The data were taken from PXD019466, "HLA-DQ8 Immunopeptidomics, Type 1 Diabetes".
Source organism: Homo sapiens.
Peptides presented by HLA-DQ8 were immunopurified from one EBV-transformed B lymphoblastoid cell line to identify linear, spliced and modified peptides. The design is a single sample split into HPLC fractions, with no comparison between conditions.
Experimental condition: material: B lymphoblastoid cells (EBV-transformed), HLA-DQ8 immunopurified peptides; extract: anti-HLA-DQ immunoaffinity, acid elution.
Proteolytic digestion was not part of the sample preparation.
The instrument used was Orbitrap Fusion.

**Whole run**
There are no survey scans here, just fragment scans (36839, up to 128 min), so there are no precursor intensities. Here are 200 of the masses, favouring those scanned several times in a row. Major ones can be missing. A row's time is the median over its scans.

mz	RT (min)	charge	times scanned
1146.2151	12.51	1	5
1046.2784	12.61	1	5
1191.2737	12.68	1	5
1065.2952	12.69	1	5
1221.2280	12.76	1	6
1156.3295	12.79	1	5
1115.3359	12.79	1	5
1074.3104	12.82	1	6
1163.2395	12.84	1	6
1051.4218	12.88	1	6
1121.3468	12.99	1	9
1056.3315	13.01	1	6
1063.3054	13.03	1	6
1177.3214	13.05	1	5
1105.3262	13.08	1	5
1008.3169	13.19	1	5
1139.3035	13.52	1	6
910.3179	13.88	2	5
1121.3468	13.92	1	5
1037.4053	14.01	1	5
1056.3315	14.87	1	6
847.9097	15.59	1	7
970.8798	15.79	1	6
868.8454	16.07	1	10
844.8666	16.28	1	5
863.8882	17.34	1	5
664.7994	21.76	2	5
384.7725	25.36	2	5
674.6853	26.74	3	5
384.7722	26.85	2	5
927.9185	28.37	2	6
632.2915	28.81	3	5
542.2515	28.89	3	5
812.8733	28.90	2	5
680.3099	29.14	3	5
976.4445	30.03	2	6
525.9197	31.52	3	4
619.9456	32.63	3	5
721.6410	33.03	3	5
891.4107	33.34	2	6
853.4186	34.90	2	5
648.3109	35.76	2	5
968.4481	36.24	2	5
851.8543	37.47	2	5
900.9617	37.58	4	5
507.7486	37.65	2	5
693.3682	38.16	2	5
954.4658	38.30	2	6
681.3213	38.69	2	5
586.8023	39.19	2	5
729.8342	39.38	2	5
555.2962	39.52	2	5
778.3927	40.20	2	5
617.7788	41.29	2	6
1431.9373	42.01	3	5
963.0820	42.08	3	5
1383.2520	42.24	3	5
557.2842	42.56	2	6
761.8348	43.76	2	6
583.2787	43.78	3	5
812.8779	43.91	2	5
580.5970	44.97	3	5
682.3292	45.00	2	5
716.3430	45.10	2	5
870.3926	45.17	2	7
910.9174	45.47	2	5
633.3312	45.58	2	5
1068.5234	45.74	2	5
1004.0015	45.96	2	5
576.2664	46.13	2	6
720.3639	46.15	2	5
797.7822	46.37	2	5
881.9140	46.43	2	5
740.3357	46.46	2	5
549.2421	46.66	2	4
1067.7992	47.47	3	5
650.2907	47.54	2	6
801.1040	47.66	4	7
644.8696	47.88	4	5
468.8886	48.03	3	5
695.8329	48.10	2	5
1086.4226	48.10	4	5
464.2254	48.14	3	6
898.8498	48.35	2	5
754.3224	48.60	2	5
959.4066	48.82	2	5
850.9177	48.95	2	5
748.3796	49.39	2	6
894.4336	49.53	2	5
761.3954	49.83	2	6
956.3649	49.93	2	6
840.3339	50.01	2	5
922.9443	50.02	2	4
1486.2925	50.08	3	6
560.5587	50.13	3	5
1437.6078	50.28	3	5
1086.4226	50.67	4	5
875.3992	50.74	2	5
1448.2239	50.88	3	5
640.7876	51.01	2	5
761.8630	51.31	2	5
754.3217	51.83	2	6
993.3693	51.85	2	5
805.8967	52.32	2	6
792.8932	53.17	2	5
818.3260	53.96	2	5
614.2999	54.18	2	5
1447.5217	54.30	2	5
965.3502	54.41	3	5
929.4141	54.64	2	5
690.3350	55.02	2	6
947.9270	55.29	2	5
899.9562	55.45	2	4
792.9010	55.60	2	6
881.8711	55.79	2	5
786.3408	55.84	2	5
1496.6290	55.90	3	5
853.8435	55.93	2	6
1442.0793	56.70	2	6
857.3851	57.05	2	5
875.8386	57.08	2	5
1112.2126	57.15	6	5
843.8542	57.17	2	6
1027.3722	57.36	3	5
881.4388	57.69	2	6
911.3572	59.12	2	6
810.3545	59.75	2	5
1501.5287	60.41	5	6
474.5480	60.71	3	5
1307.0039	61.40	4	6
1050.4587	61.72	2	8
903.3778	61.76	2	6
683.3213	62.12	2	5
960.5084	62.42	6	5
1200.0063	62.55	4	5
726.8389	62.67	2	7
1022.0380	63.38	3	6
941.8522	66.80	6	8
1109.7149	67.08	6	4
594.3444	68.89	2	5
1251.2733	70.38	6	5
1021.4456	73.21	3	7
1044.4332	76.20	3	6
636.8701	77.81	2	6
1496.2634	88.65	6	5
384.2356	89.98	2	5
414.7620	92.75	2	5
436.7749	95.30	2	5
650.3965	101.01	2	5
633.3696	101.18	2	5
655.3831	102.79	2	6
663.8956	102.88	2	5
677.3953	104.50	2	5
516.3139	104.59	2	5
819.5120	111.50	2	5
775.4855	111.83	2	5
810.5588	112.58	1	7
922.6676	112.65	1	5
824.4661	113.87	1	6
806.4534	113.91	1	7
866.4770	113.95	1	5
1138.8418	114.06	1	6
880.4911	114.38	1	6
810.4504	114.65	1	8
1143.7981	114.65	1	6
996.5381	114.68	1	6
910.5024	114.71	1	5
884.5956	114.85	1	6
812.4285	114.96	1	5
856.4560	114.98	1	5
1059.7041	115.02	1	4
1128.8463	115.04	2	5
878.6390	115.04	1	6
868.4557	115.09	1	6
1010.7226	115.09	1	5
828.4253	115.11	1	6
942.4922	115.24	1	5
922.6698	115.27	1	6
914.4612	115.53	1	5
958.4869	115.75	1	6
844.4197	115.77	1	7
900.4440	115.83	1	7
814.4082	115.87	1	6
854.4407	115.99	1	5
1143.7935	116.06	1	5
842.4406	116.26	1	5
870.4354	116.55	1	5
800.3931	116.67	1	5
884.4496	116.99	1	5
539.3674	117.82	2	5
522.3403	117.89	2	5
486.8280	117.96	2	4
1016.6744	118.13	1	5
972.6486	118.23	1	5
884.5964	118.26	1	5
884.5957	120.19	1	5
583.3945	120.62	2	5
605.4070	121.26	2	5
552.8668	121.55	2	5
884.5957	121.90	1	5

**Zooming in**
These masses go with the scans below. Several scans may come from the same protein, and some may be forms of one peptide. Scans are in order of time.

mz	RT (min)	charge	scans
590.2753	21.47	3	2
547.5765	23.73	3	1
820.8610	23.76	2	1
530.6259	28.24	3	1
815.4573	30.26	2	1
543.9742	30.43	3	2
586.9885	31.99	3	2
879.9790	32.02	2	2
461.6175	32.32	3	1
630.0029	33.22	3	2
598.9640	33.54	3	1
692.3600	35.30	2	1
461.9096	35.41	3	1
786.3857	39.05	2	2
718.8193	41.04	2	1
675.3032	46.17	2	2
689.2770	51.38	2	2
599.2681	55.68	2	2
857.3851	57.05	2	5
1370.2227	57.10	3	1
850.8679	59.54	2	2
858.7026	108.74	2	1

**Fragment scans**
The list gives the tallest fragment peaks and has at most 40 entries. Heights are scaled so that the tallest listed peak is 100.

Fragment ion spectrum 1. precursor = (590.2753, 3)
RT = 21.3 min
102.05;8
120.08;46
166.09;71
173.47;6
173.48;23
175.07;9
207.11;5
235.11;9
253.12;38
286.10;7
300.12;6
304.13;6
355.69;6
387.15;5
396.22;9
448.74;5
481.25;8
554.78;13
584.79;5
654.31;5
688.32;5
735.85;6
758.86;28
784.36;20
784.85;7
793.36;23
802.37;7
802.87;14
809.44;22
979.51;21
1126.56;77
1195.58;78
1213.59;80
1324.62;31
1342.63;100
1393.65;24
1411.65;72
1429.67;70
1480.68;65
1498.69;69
Matched peaks: imm. E (102.05), imm. F (120.08), y1 (166.09), int SS (175.07), y2-H2O (235.11), y2 (253.12), b7²⁺ (355.69), b8-H2O²⁺ (396.22), b9²⁺ (448.74), b11-H2O²⁺ (554.78), b15²⁺ (758.86), b16-H2O²⁺ (793.36), b16²⁺ (802.37), b8 (809.44), b10-H2O (979.51), b11 (1126.56), b12-H2O (1195.58), b12 (1213.59), b13-H2O (1324.62), b13 (1342.63), b14-H2O (1411.65), b14 (1429.67), b15-H2O (1498.69)
Match: KRGGHSSVSTESESSSF
Confidence: firm, 99%

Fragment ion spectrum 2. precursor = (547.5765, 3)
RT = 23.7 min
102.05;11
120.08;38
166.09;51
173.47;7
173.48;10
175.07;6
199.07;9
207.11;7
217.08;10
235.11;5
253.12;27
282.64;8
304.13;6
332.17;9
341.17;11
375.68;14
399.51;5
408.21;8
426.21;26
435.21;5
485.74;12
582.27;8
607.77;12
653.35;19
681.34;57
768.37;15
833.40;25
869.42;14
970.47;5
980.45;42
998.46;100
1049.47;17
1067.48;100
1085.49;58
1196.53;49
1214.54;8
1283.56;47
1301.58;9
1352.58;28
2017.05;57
Compared with scan 1, the neutral mass is about 128.10 Da lighter. The peaks in common include scan 1's y1 and y2. Shifted by that mass: scan 1's b8 to 681.34 (b7 here), b11 to 998.46 (b10 here), b12 to 1085.49 (b11 here), b13 to 1214.54 (b12 here), b14 to 1301.58 (b13 here).
Matched peaks: imm. E (102.05), imm. F (120.08), y1 (166.09), int SS (175.07), int ES-H2O (199.07), int ES (217.08), y2-H2O (235.11), y2 (253.12), b6-H2O²⁺ (282.64), b7-H2O²⁺ (332.17), b7²⁺ (341.17), b8-H2O²⁺ (375.68), b4 (408.21), b9-H2O²⁺ (426.21), b9²⁺ (435.21), b6 (582.27), b12²⁺ (607.77), a7 (653.35), b7 (681.34), b8 (768.37), b9 (869.42), a10 (970.47), b10-H2O (980.45), b10 (998.46), b11-H2O (1067.48), b11 (1085.49), b12-H2O (1196.53), b12 (1214.54), b13-H2O (1283.56), b13 (1301.58)
Match: RGGHSSVSTESESSSF
Confidence: firm, 99%

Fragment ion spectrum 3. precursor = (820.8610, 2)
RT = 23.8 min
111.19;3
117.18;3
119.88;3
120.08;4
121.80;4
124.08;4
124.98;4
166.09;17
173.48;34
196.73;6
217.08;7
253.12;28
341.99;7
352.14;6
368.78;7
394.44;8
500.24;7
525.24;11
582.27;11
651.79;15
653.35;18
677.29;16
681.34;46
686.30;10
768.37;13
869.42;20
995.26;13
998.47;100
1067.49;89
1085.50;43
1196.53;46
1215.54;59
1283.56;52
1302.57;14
Same neutral mass as scan 2, in a different charge state and at about the same time. The peaks in common include scan 2's b6, b7, b8, b9, b10, b11, y1 and y2.
Matched peaks: imm. F (120.08), y1 (166.09), int ES (217.08), y2 (253.12), b6 (582.27), a7 (653.35), b7 (681.34), b8 (768.37), b9 (869.42), b10 (998.47), b11-H2O (1067.49), b11 (1085.50), b12-H2O (1196.53), b13-H2O (1283.56)
Match: RGGHSSVSTESESSSF
Confidence: firm, 99%

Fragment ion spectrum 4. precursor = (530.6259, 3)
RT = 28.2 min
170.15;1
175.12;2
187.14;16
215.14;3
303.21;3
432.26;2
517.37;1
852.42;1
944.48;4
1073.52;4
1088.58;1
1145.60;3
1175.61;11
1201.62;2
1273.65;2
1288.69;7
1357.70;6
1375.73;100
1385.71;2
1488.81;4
Matched peaks: y1 (175.12), a2 (187.14), b2 (215.14), y2 (303.21), y3 (432.26), y9 (1088.58), y10 (1175.61), y11 (1288.69), y12 (1375.73), y13 (1488.81)
Match: TLSISNARISDEKR
Confidence: firm, 99%

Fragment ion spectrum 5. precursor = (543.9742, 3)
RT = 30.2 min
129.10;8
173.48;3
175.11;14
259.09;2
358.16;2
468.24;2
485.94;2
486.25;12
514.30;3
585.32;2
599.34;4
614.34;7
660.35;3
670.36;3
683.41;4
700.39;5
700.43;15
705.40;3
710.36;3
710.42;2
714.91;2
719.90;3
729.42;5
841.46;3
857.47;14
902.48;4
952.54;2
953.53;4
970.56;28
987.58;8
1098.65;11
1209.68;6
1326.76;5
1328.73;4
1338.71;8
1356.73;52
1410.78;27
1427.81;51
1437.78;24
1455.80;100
Matched peaks: b2²⁺ (129.10), y2 (175.11), int EE (259.09), int EEV (358.16), int KEEV (486.25), b4 (514.30), b10²⁺ (614.34), y6 (660.35), b11-NH3²⁺ (670.36), b6-H2O (710.42), b12-NH3²⁺ (719.90), b7 (857.47), y8 (902.48), b8-H2O (952.54), b8-NH3 (953.53), b8 (970.56), b9 (1098.65), b10-H2O (1209.68), a11 (1328.73), b11 (1356.73), a12 (1427.81), b12-H2O (1437.78), b12 (1455.80)
Match: KKEQTIEIKEEVVG
Confidence: firm, 99%

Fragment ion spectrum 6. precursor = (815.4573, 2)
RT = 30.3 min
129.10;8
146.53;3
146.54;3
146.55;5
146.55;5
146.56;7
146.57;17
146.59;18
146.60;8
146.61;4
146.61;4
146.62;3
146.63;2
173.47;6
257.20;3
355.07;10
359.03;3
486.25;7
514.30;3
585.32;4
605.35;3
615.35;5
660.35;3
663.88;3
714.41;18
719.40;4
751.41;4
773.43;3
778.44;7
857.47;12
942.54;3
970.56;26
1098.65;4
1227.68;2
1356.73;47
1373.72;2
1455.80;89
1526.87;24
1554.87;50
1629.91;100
The same neutral mass as scan 5, in a different charge state and at about the same time. Shared peaks include that scan's b4, b7, b8, b9, b11, b12 and y6.
Matched peaks: b2 (257.20), int KEEV (486.25), b4 (514.30), b10-H2O²⁺ (605.35), b5 (615.35), y6 (660.35), b12-H2O²⁺ (719.40), y13²⁺ (751.41), y7 (773.43), b7 (857.47), b8 (970.56), b9 (1098.65), b10 (1227.68), b11 (1356.73), y12 (1373.72), b12 (1455.80), a13 (1526.87), b13 (1554.87), precursor (1629.91)
Match: KKEQTIEIKEEVVG
Confidence: firm, 99%

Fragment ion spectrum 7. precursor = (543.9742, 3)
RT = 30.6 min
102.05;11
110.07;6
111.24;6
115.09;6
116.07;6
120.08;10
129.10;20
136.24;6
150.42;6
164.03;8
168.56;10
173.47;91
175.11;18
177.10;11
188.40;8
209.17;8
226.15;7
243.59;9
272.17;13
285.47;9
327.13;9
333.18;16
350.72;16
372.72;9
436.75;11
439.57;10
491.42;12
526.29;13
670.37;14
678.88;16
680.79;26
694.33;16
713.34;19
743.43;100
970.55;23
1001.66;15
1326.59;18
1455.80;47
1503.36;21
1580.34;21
Same precursor as scan 5 and at about the same time. The peaks in common include that scan's b2²⁺, b8, b12 and y2.
Matched peaks: imm. E (102.05), b2²⁺ (129.10), y2 (175.11), b11²⁺ (678.88), b8 (970.55), b12 (1455.80)
Match: KKEQTIEIKEEVVG
Confidence: good, 90%

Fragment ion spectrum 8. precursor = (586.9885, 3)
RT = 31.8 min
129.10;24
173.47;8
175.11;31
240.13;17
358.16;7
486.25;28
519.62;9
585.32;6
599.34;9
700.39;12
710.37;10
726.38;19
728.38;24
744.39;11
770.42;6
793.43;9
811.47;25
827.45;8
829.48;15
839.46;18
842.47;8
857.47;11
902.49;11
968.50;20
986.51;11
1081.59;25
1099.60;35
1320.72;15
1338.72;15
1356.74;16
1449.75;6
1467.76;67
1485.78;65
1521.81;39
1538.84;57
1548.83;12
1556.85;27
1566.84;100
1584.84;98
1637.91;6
Compared with scan 5, the neutral mass is about 129.04 Da heavier. The peaks in common include that scan's y2 and y8. Moved by the same mass: that scan's b7 to 986.51 (b8 here), b8 to 1099.60 (b9 here), b11 to 1485.78 (b12 here), b12 to 1584.84 (b13 here).
Matched peaks: y2 (175.11), b2-H2O (240.13), int EEV (358.16), int KEEV (486.25), b6-H2O (726.38), b6 (744.39), a7 (829.48), b7-H2O (839.46), b14²⁺ (842.47), b7 (857.47), y8 (902.49), b8-H2O (968.50), b8 (986.51), b9-H2O (1081.59), b9 (1099.60), b11-H2O (1338.72), b11 (1356.74), b12-H2O (1467.76), b12 (1485.78), a13 (1556.85), b13-H2O (1566.84), b13 (1584.84)
Match: EKKEQTIEIKEEVVG
Confidence: firm, 99%

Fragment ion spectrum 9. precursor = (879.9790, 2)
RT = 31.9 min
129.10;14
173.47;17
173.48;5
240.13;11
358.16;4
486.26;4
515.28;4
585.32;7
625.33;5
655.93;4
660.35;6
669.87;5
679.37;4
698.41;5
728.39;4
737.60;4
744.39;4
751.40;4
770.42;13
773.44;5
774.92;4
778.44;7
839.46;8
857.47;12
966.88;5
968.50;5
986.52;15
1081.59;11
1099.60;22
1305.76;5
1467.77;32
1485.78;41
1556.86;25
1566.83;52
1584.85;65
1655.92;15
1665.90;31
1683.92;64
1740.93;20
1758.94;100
The same neutral mass as scan 8, in a different charge state and at about the same time. Recurring here: scan 8's b6, b7, b8, b9, b12 and b13.
Matched peaks: b2-H2O (240.13), int EEV (358.16), int KEEV (486.26), b4 (515.28), b5-H2O (625.33), y6 (660.35), b11-H2O²⁺ (669.87), b6 (744.39), y13²⁺ (751.40), y7 (773.44), b7-H2O (839.46), b7 (857.47), b8-H2O (968.50), b8 (986.52), b9-H2O (1081.59), b9 (1099.60), b12-H2O (1467.77), b12 (1485.78), b13-H2O (1566.83), b13 (1584.85), a14 (1655.92), b14-H2O (1665.90), b14 (1683.92), precursor (1758.94)
Match: EKKEQTIEIKEEVVG
Confidence: firm, 99%

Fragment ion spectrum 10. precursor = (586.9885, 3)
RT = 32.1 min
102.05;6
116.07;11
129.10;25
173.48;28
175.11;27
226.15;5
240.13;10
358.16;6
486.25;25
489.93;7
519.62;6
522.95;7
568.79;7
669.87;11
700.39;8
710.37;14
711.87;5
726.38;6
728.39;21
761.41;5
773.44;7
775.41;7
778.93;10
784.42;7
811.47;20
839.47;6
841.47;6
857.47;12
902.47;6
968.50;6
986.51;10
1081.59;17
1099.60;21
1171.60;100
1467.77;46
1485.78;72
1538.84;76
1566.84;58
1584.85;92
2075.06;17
Same precursor as scan 8 and at about the same time. The peaks in common include scan 8's b7, b8, b9, b12, b13, y2 and y8.
Matched peaks: a1 (102.05), y2 (175.11), b2-H2O (240.13), int EEV (358.16), int KEEV (486.25), b11-H2O²⁺ (669.87), b6-H2O (726.38), y7 (773.44), b13-NH3²⁺ (784.42), b7-H2O (839.47), b7 (857.47), y8 (902.47), b8-H2O (968.50), b8 (986.51), b9-H2O (1081.59), b9 (1099.60), b12-H2O (1467.77), b12 (1485.78), b13-H2O (1566.84), b13 (1584.85)
Match: EKKEQTIEIKEEVVG
Confidence: good, 90%

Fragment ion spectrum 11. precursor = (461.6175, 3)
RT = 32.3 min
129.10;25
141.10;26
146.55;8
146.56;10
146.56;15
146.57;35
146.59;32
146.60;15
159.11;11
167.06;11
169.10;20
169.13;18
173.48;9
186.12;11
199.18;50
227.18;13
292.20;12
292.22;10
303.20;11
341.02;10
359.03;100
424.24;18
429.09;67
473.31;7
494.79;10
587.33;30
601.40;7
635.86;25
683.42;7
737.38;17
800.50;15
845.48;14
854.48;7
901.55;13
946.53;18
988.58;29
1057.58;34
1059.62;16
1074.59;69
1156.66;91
Matched peaks: a2 (199.18), b2 (227.18), y3 (303.20), y5 (473.31), y11²⁺ (494.79), y6 (601.40), y9 (800.50), y10 (901.55), y11 (988.58), y12 (1059.62), y13 (1156.66)
Match: IIPASTGAAKAVGKV
Confidence: firm, 99%

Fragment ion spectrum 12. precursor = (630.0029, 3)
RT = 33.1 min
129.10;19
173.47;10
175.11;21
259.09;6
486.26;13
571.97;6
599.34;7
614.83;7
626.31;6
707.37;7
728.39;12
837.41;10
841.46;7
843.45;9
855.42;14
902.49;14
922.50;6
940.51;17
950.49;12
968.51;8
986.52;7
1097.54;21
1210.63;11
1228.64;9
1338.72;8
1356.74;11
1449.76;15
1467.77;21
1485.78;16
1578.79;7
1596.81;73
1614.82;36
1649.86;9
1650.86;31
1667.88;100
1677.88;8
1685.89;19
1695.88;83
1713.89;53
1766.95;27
Relative to scan 8, this peptide measures about 129.04 Da heavier. Recurring here: that scan's y2 and y8. Moved by the same mass: scan 8's b7 to 986.52 (b8 here), b9 to 1228.64 (b10 here), b11 to 1485.78 (b12 here), b12 to 1614.82 (b13 here), b13 to 1713.89 (b14 here).
Matched peaks: y2 (175.11), b2 (259.09), int KEEV (486.26), b10²⁺ (614.83), b5-H2O (626.31), b7-H2O (855.42), y8 (902.49), b8-H2O (968.51), b8 (986.52), b9-H2O (1097.54), b10-H2O (1210.63), b10 (1228.64), b11-H2O (1338.72), b11 (1356.74), b12-H2O (1467.77), b12 (1485.78), b13-H2O (1596.81), b13 (1614.82), a14 (1685.89), b14-H2O (1695.88), b14 (1713.89)
Match: EEKKEQTIEIKEEVVG
Confidence: good, 90%

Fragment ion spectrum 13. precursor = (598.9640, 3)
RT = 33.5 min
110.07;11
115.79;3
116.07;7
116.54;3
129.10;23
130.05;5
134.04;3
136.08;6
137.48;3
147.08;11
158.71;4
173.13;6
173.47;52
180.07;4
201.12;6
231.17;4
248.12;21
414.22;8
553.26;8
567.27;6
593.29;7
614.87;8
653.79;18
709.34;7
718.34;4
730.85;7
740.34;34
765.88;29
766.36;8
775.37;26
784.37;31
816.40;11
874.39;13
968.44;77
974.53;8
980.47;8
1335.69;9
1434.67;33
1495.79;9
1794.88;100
Matched peaks: imm. H (110.07), y1-NH3 (130.05), imm. Y (136.08), y1 (147.08), y2 (248.12), y7²⁺ (414.22), b9²⁺ (553.26), precursor-NH3³⁺ (593.29), b11²⁺ (653.79), b6 (740.34), b14-NH3²⁺ (816.40), b8 (968.44), b12 (1434.67), precursor (1794.88)
Match: DGRTFYIDHNSKITQ
Confidence: firm, 99%

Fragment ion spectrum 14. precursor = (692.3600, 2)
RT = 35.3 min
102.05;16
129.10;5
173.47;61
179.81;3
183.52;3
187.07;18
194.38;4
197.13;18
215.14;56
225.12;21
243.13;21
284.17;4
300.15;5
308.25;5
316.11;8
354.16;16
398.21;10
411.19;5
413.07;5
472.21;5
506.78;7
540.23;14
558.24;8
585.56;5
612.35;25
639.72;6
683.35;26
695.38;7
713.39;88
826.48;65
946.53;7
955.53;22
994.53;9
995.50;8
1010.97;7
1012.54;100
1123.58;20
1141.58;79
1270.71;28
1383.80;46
Matched peaks: a1 (102.05), y1-H2O (129.10), int EG (187.07), a2 (215.14), b2-H2O (225.12), b2 (243.13), y2 (284.17), int LEG (300.15), int EGE (316.11), b3-H2O (354.16), y3 (398.21), b4-H2O (411.19), y9²⁺ (506.78), b5-H2O (540.23), b5 (558.24), y5 (612.35), precursor-H2O²⁺ (683.35), y6-H2O (695.38), y6 (713.39), y7 (826.48), y8 (955.53), y9-H2O (994.53), y9-NH3 (995.50), y9 (1012.54), y10-H2O (1123.58), y10 (1141.58)
Match: ELEGEITTLNHK
Confidence: firm, 99%

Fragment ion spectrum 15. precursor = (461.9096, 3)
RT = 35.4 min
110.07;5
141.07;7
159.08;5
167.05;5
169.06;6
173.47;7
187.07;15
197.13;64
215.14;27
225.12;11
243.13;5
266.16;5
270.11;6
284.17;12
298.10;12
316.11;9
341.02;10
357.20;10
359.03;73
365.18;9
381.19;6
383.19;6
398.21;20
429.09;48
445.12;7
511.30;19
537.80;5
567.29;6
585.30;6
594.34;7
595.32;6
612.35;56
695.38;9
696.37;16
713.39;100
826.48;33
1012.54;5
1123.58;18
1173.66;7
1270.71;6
The same neutral mass as scan 14, at another charge and at about the same time. The peaks in common include that scan's b2, y2, y3, y5, y6, y7 and y9.
Matched peaks: imm. H (110.07), int EG-CO (159.08), int EG-H2O (169.06), int EG (187.07), a2 (215.14), b2-H2O (225.12), b2 (243.13), y2-H2O (266.16), y2 (284.17), int EGE-H2O (298.10), int EGE (316.11), y6²⁺ (357.20), y3-NH3 (381.19), y3 (398.21), y4 (511.30), y5-H2O (594.34), y5-NH3 (595.32), y5 (612.35), y6-H2O (695.38), y6-NH3 (696.37), y6 (713.39), y7 (826.48), y9 (1012.54), y10-H2O (1123.58)
Match: ELEGEITTLNHK
Confidence: firm, 99%

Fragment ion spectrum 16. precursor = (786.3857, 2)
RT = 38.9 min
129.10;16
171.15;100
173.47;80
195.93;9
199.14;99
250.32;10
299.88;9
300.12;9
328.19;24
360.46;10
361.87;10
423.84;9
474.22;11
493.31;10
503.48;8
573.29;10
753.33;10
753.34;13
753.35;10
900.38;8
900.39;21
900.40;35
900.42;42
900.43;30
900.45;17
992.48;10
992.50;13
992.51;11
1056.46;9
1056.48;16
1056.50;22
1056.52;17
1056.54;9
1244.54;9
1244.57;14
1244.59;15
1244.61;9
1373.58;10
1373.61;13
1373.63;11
Matched peaks: a2 (171.15), b2 (199.14), b3 (328.19), b6 (573.29), y7 (753.34), y8 (900.42), y10 (1056.50), y12 (1244.59), y13 (1373.63)
Match: VVESTGVFTTM[Oxidation]EKAG
Confidence: good, 90%

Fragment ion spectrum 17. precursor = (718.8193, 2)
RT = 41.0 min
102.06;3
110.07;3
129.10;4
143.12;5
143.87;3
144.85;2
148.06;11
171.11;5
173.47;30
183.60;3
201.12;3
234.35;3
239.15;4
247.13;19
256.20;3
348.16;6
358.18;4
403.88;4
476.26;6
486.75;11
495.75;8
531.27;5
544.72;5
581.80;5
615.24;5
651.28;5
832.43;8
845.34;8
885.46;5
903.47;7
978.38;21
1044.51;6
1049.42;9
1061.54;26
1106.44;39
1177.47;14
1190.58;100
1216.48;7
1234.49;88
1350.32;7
Matched peaks: imm. H (110.07), b11-H2O²⁺ (544.72), b6 (615.24), b8-H2O (845.34), b9 (978.38), b10 (1049.42), b11 (1106.44), b12 (1177.47), b13-H2O (1216.48), b13 (1234.49)
Match: SDTHSSTFDAGAGIA
Confidence: good, 90%

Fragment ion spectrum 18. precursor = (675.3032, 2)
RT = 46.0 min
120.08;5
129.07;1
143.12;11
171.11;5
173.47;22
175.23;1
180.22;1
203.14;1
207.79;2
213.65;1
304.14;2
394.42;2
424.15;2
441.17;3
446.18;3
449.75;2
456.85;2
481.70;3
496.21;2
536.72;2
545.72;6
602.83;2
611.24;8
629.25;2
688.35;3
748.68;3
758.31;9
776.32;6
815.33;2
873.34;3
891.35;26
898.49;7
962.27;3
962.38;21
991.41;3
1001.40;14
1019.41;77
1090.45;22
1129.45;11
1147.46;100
Relative to scan 17, the neutral mass is about 87.03 Da lighter. Shifted by that mass: scan 17's b9 to 891.35 (b8 here), b10 to 962.38 (b9 here), b11 to 1019.41 (b10 here), b12 to 1090.45 (b11 here), b13 to 1147.46 (b12 here).
Matched peaks: imm. F (120.08), int AG (129.07), int GI-CO (143.12), int GI (171.11), y2 (203.14), b4 (441.17), b8²⁺ (446.18), b9²⁺ (481.70), b11-H2O²⁺ (536.72), b11²⁺ (545.72), b6-H2O (611.24), b6 (629.25), b7-H2O (758.31), b7 (776.32), b8-H2O (873.34), b8 (891.35), b9 (962.38), a10 (991.41), b10-H2O (1001.40), b10 (1019.41), b11 (1090.45), b12-H2O (1129.45), b12 (1147.46)
Match: DTHSSTFDAGAGIA
Confidence: firm, 99%

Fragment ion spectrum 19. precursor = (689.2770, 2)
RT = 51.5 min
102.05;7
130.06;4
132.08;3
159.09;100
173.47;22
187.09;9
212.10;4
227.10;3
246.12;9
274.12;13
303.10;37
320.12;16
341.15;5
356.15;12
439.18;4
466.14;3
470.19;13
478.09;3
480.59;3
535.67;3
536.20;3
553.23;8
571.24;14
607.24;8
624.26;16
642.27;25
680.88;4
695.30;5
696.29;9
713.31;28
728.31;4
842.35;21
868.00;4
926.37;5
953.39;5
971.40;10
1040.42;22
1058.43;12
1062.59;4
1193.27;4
Matched peaks: imm. E (102.05), imm. W (159.09), b2 (212.10), int PE (227.10), int SW-CO (246.12), int SW (274.12), y2 (320.12), b3 (341.15), int PEE (356.15), b4 (470.19), y4 (536.20), b5-H2O (553.23), b5 (571.24), b6-H2O (624.26), b6 (642.27), b7-H2O (695.30), b7-NH3 (696.29), b7 (713.31), b8 (842.35), b9-H2O (953.39), b9 (971.40), b10-H2O (1040.42), b10 (1058.43)
Match: NPEETAAEESWD
Confidence: firm, 98%

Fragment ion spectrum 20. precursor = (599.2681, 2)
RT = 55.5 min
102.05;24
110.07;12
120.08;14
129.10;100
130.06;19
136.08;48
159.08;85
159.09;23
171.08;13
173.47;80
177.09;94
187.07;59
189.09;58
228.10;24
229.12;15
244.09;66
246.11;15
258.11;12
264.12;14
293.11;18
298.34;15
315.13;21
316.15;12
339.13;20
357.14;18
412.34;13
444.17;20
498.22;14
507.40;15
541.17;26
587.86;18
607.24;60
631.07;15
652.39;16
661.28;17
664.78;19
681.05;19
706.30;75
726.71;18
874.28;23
Matched peaks: imm. E (102.05), imm. Y (136.08), a2 (159.08), int ST-H2O (171.08), y2 (177.09), b2 (187.07), int ST (189.09), int VE (229.12), b3 (244.09), y3-H2O (246.11), int GAE (258.11), y3 (264.12), int EY (293.11), b4 (315.13), b5 (444.17), b6 (607.24), b7 (706.30)
Match: DAGAEYVVESTG
Confidence: firm, 99%

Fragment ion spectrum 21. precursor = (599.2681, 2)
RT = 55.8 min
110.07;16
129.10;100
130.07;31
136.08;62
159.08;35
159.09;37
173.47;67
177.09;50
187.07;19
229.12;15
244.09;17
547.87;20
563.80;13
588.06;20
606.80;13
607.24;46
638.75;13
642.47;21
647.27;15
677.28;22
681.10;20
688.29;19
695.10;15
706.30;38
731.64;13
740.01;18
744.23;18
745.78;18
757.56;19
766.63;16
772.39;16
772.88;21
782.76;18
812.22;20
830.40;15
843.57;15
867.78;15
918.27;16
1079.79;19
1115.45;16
Same precursor as scan 20 and at about the same time. Shared peaks include scan 20's b2, b3, b6, b7 and y2.
Matched peaks: imm. Y (136.08), a2 (159.08), y2 (177.09), b2 (187.07), b3 (244.09), b6 (607.24), b7 (706.30)
Match: DAGAEYVVESTG
Confidence: good, 90%

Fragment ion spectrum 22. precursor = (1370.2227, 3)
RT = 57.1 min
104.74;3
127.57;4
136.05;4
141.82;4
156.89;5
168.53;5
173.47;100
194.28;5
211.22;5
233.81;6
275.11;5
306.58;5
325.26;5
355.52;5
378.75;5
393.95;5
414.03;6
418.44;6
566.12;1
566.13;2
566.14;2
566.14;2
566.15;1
Matched peaks: -
Match: no reliable match

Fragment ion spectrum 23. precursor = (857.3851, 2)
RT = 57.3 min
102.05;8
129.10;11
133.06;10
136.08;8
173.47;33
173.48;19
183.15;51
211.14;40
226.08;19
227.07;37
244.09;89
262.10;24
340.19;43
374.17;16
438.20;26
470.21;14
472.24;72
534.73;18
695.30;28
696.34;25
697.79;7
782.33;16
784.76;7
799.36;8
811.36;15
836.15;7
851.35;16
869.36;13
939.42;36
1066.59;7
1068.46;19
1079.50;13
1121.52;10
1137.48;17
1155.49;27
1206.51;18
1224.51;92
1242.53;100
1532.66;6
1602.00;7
Matched peaks: imm. E (102.05), y1 (133.06), int PI-CO (183.15), int PI (211.14), y2-H2O (244.09), y2 (262.10), int PIE (340.19), b3 (374.17), int PPQD (438.20), y4 (472.24), int PPQDQE (695.30), b6 (696.34), b7 (811.36), b8 (939.42), b9 (1068.46), b10-H2O (1137.48), b10 (1155.49), b11-H2O (1224.51), b11 (1242.53)
Match: FPEPPQDQESSPIEN
Confidence: good, 95%

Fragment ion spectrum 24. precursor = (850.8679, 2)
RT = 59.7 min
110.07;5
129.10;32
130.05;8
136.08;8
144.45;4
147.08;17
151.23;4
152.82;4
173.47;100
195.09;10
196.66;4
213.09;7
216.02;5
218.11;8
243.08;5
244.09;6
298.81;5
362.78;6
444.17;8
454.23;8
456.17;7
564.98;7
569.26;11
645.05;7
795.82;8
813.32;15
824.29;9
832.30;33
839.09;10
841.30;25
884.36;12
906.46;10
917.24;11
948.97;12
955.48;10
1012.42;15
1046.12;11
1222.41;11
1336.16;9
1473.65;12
Matched peaks: y1-NH3 (130.05), y1 (147.08), b2 (213.09), y2 (218.11), int DAG (244.09), y4-NH3 (444.17), int PDAGI (454.23), b5 (456.17), b6 (569.26), b8 (813.32), b9 (884.36), b10 (1012.42)
Match: DPDAGIDEAQVEQDAQ
Confidence: firm, 99%

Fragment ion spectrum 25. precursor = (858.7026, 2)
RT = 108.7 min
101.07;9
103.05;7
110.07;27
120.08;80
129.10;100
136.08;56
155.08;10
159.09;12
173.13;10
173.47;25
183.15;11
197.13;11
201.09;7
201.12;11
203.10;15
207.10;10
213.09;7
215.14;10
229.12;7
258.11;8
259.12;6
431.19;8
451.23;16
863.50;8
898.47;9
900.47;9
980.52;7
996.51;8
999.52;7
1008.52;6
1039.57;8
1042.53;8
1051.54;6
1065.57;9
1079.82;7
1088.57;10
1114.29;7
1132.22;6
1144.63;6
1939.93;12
Matched peaks: -
Match: none found

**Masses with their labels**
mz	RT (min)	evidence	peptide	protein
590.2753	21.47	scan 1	KRGGHSSVSTESESSSF	CXCR4
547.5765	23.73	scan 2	RGGHSSVSTESESSSF	CXCR4
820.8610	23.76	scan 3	RGGHSSVSTESESSSF	CXCR4
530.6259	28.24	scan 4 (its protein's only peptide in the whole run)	TLSISNARISDEKR	ALCAM (rests on one peptide)
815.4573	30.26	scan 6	KKEQTIEIKEEVVG	MS4A1
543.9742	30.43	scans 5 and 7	KKEQTIEIKEEVVG	MS4A1
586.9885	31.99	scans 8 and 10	EKKEQTIEIKEEVVG	MS4A1
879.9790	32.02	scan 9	EKKEQTIEIKEEVVG	MS4A1
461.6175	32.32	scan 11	IIPASTGAAKAVGKV	GAPDH
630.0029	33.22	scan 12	EEKKEQTIEIKEEVVG	MS4A1
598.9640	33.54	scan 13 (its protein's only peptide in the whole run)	DGRTFYIDHNSKITQ	NEDD4L (rests on one peptide)
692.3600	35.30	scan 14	ELEGEITTLNHK	BST2
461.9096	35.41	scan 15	ELEGEITTLNHK	BST2
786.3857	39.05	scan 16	VVESTGVFTTM[Oxidation]EKAG	GAPDH
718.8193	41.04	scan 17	SDTHSSTFDAGAGIA	GAPDH
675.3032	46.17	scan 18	DTHSSTFDAGAGIA	GAPDH
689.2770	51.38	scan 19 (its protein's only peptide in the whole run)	NPEETAAEESWD	CD37 (rests on one peptide)
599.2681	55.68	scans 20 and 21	DAGAEYVVESTG	GAPDH
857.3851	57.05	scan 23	FPEPPQDQESSPIEN	MS4A1
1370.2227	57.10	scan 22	unassigned	-
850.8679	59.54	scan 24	DPDAGIDEAQVEQDAQ	ANXA5
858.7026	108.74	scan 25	unassigned	-

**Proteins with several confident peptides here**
- Scans 1, 2 and 3: 2 peptides of C-X-C chemokine receptor type 4 (CXCR4, P61073). These scans cover residues 333-349 of its 352 residues.
- Scans 5, 6, 7, 8, 9, 10, 12 and 23: 4 peptides of B-lymphocyte antigen CD20 (MS4A1, P11836). These scans cover residues 233-248 and 279-293 of its 297 residues.
- Scans 11, 16, 17, 18, 20 and 21: 5 peptides of Glyceraldehyde-3-phosphate dehydrogenase (GAPDH, P04406). These scans cover residues 89-109, 206-220 and 288-302 of its 335 residues.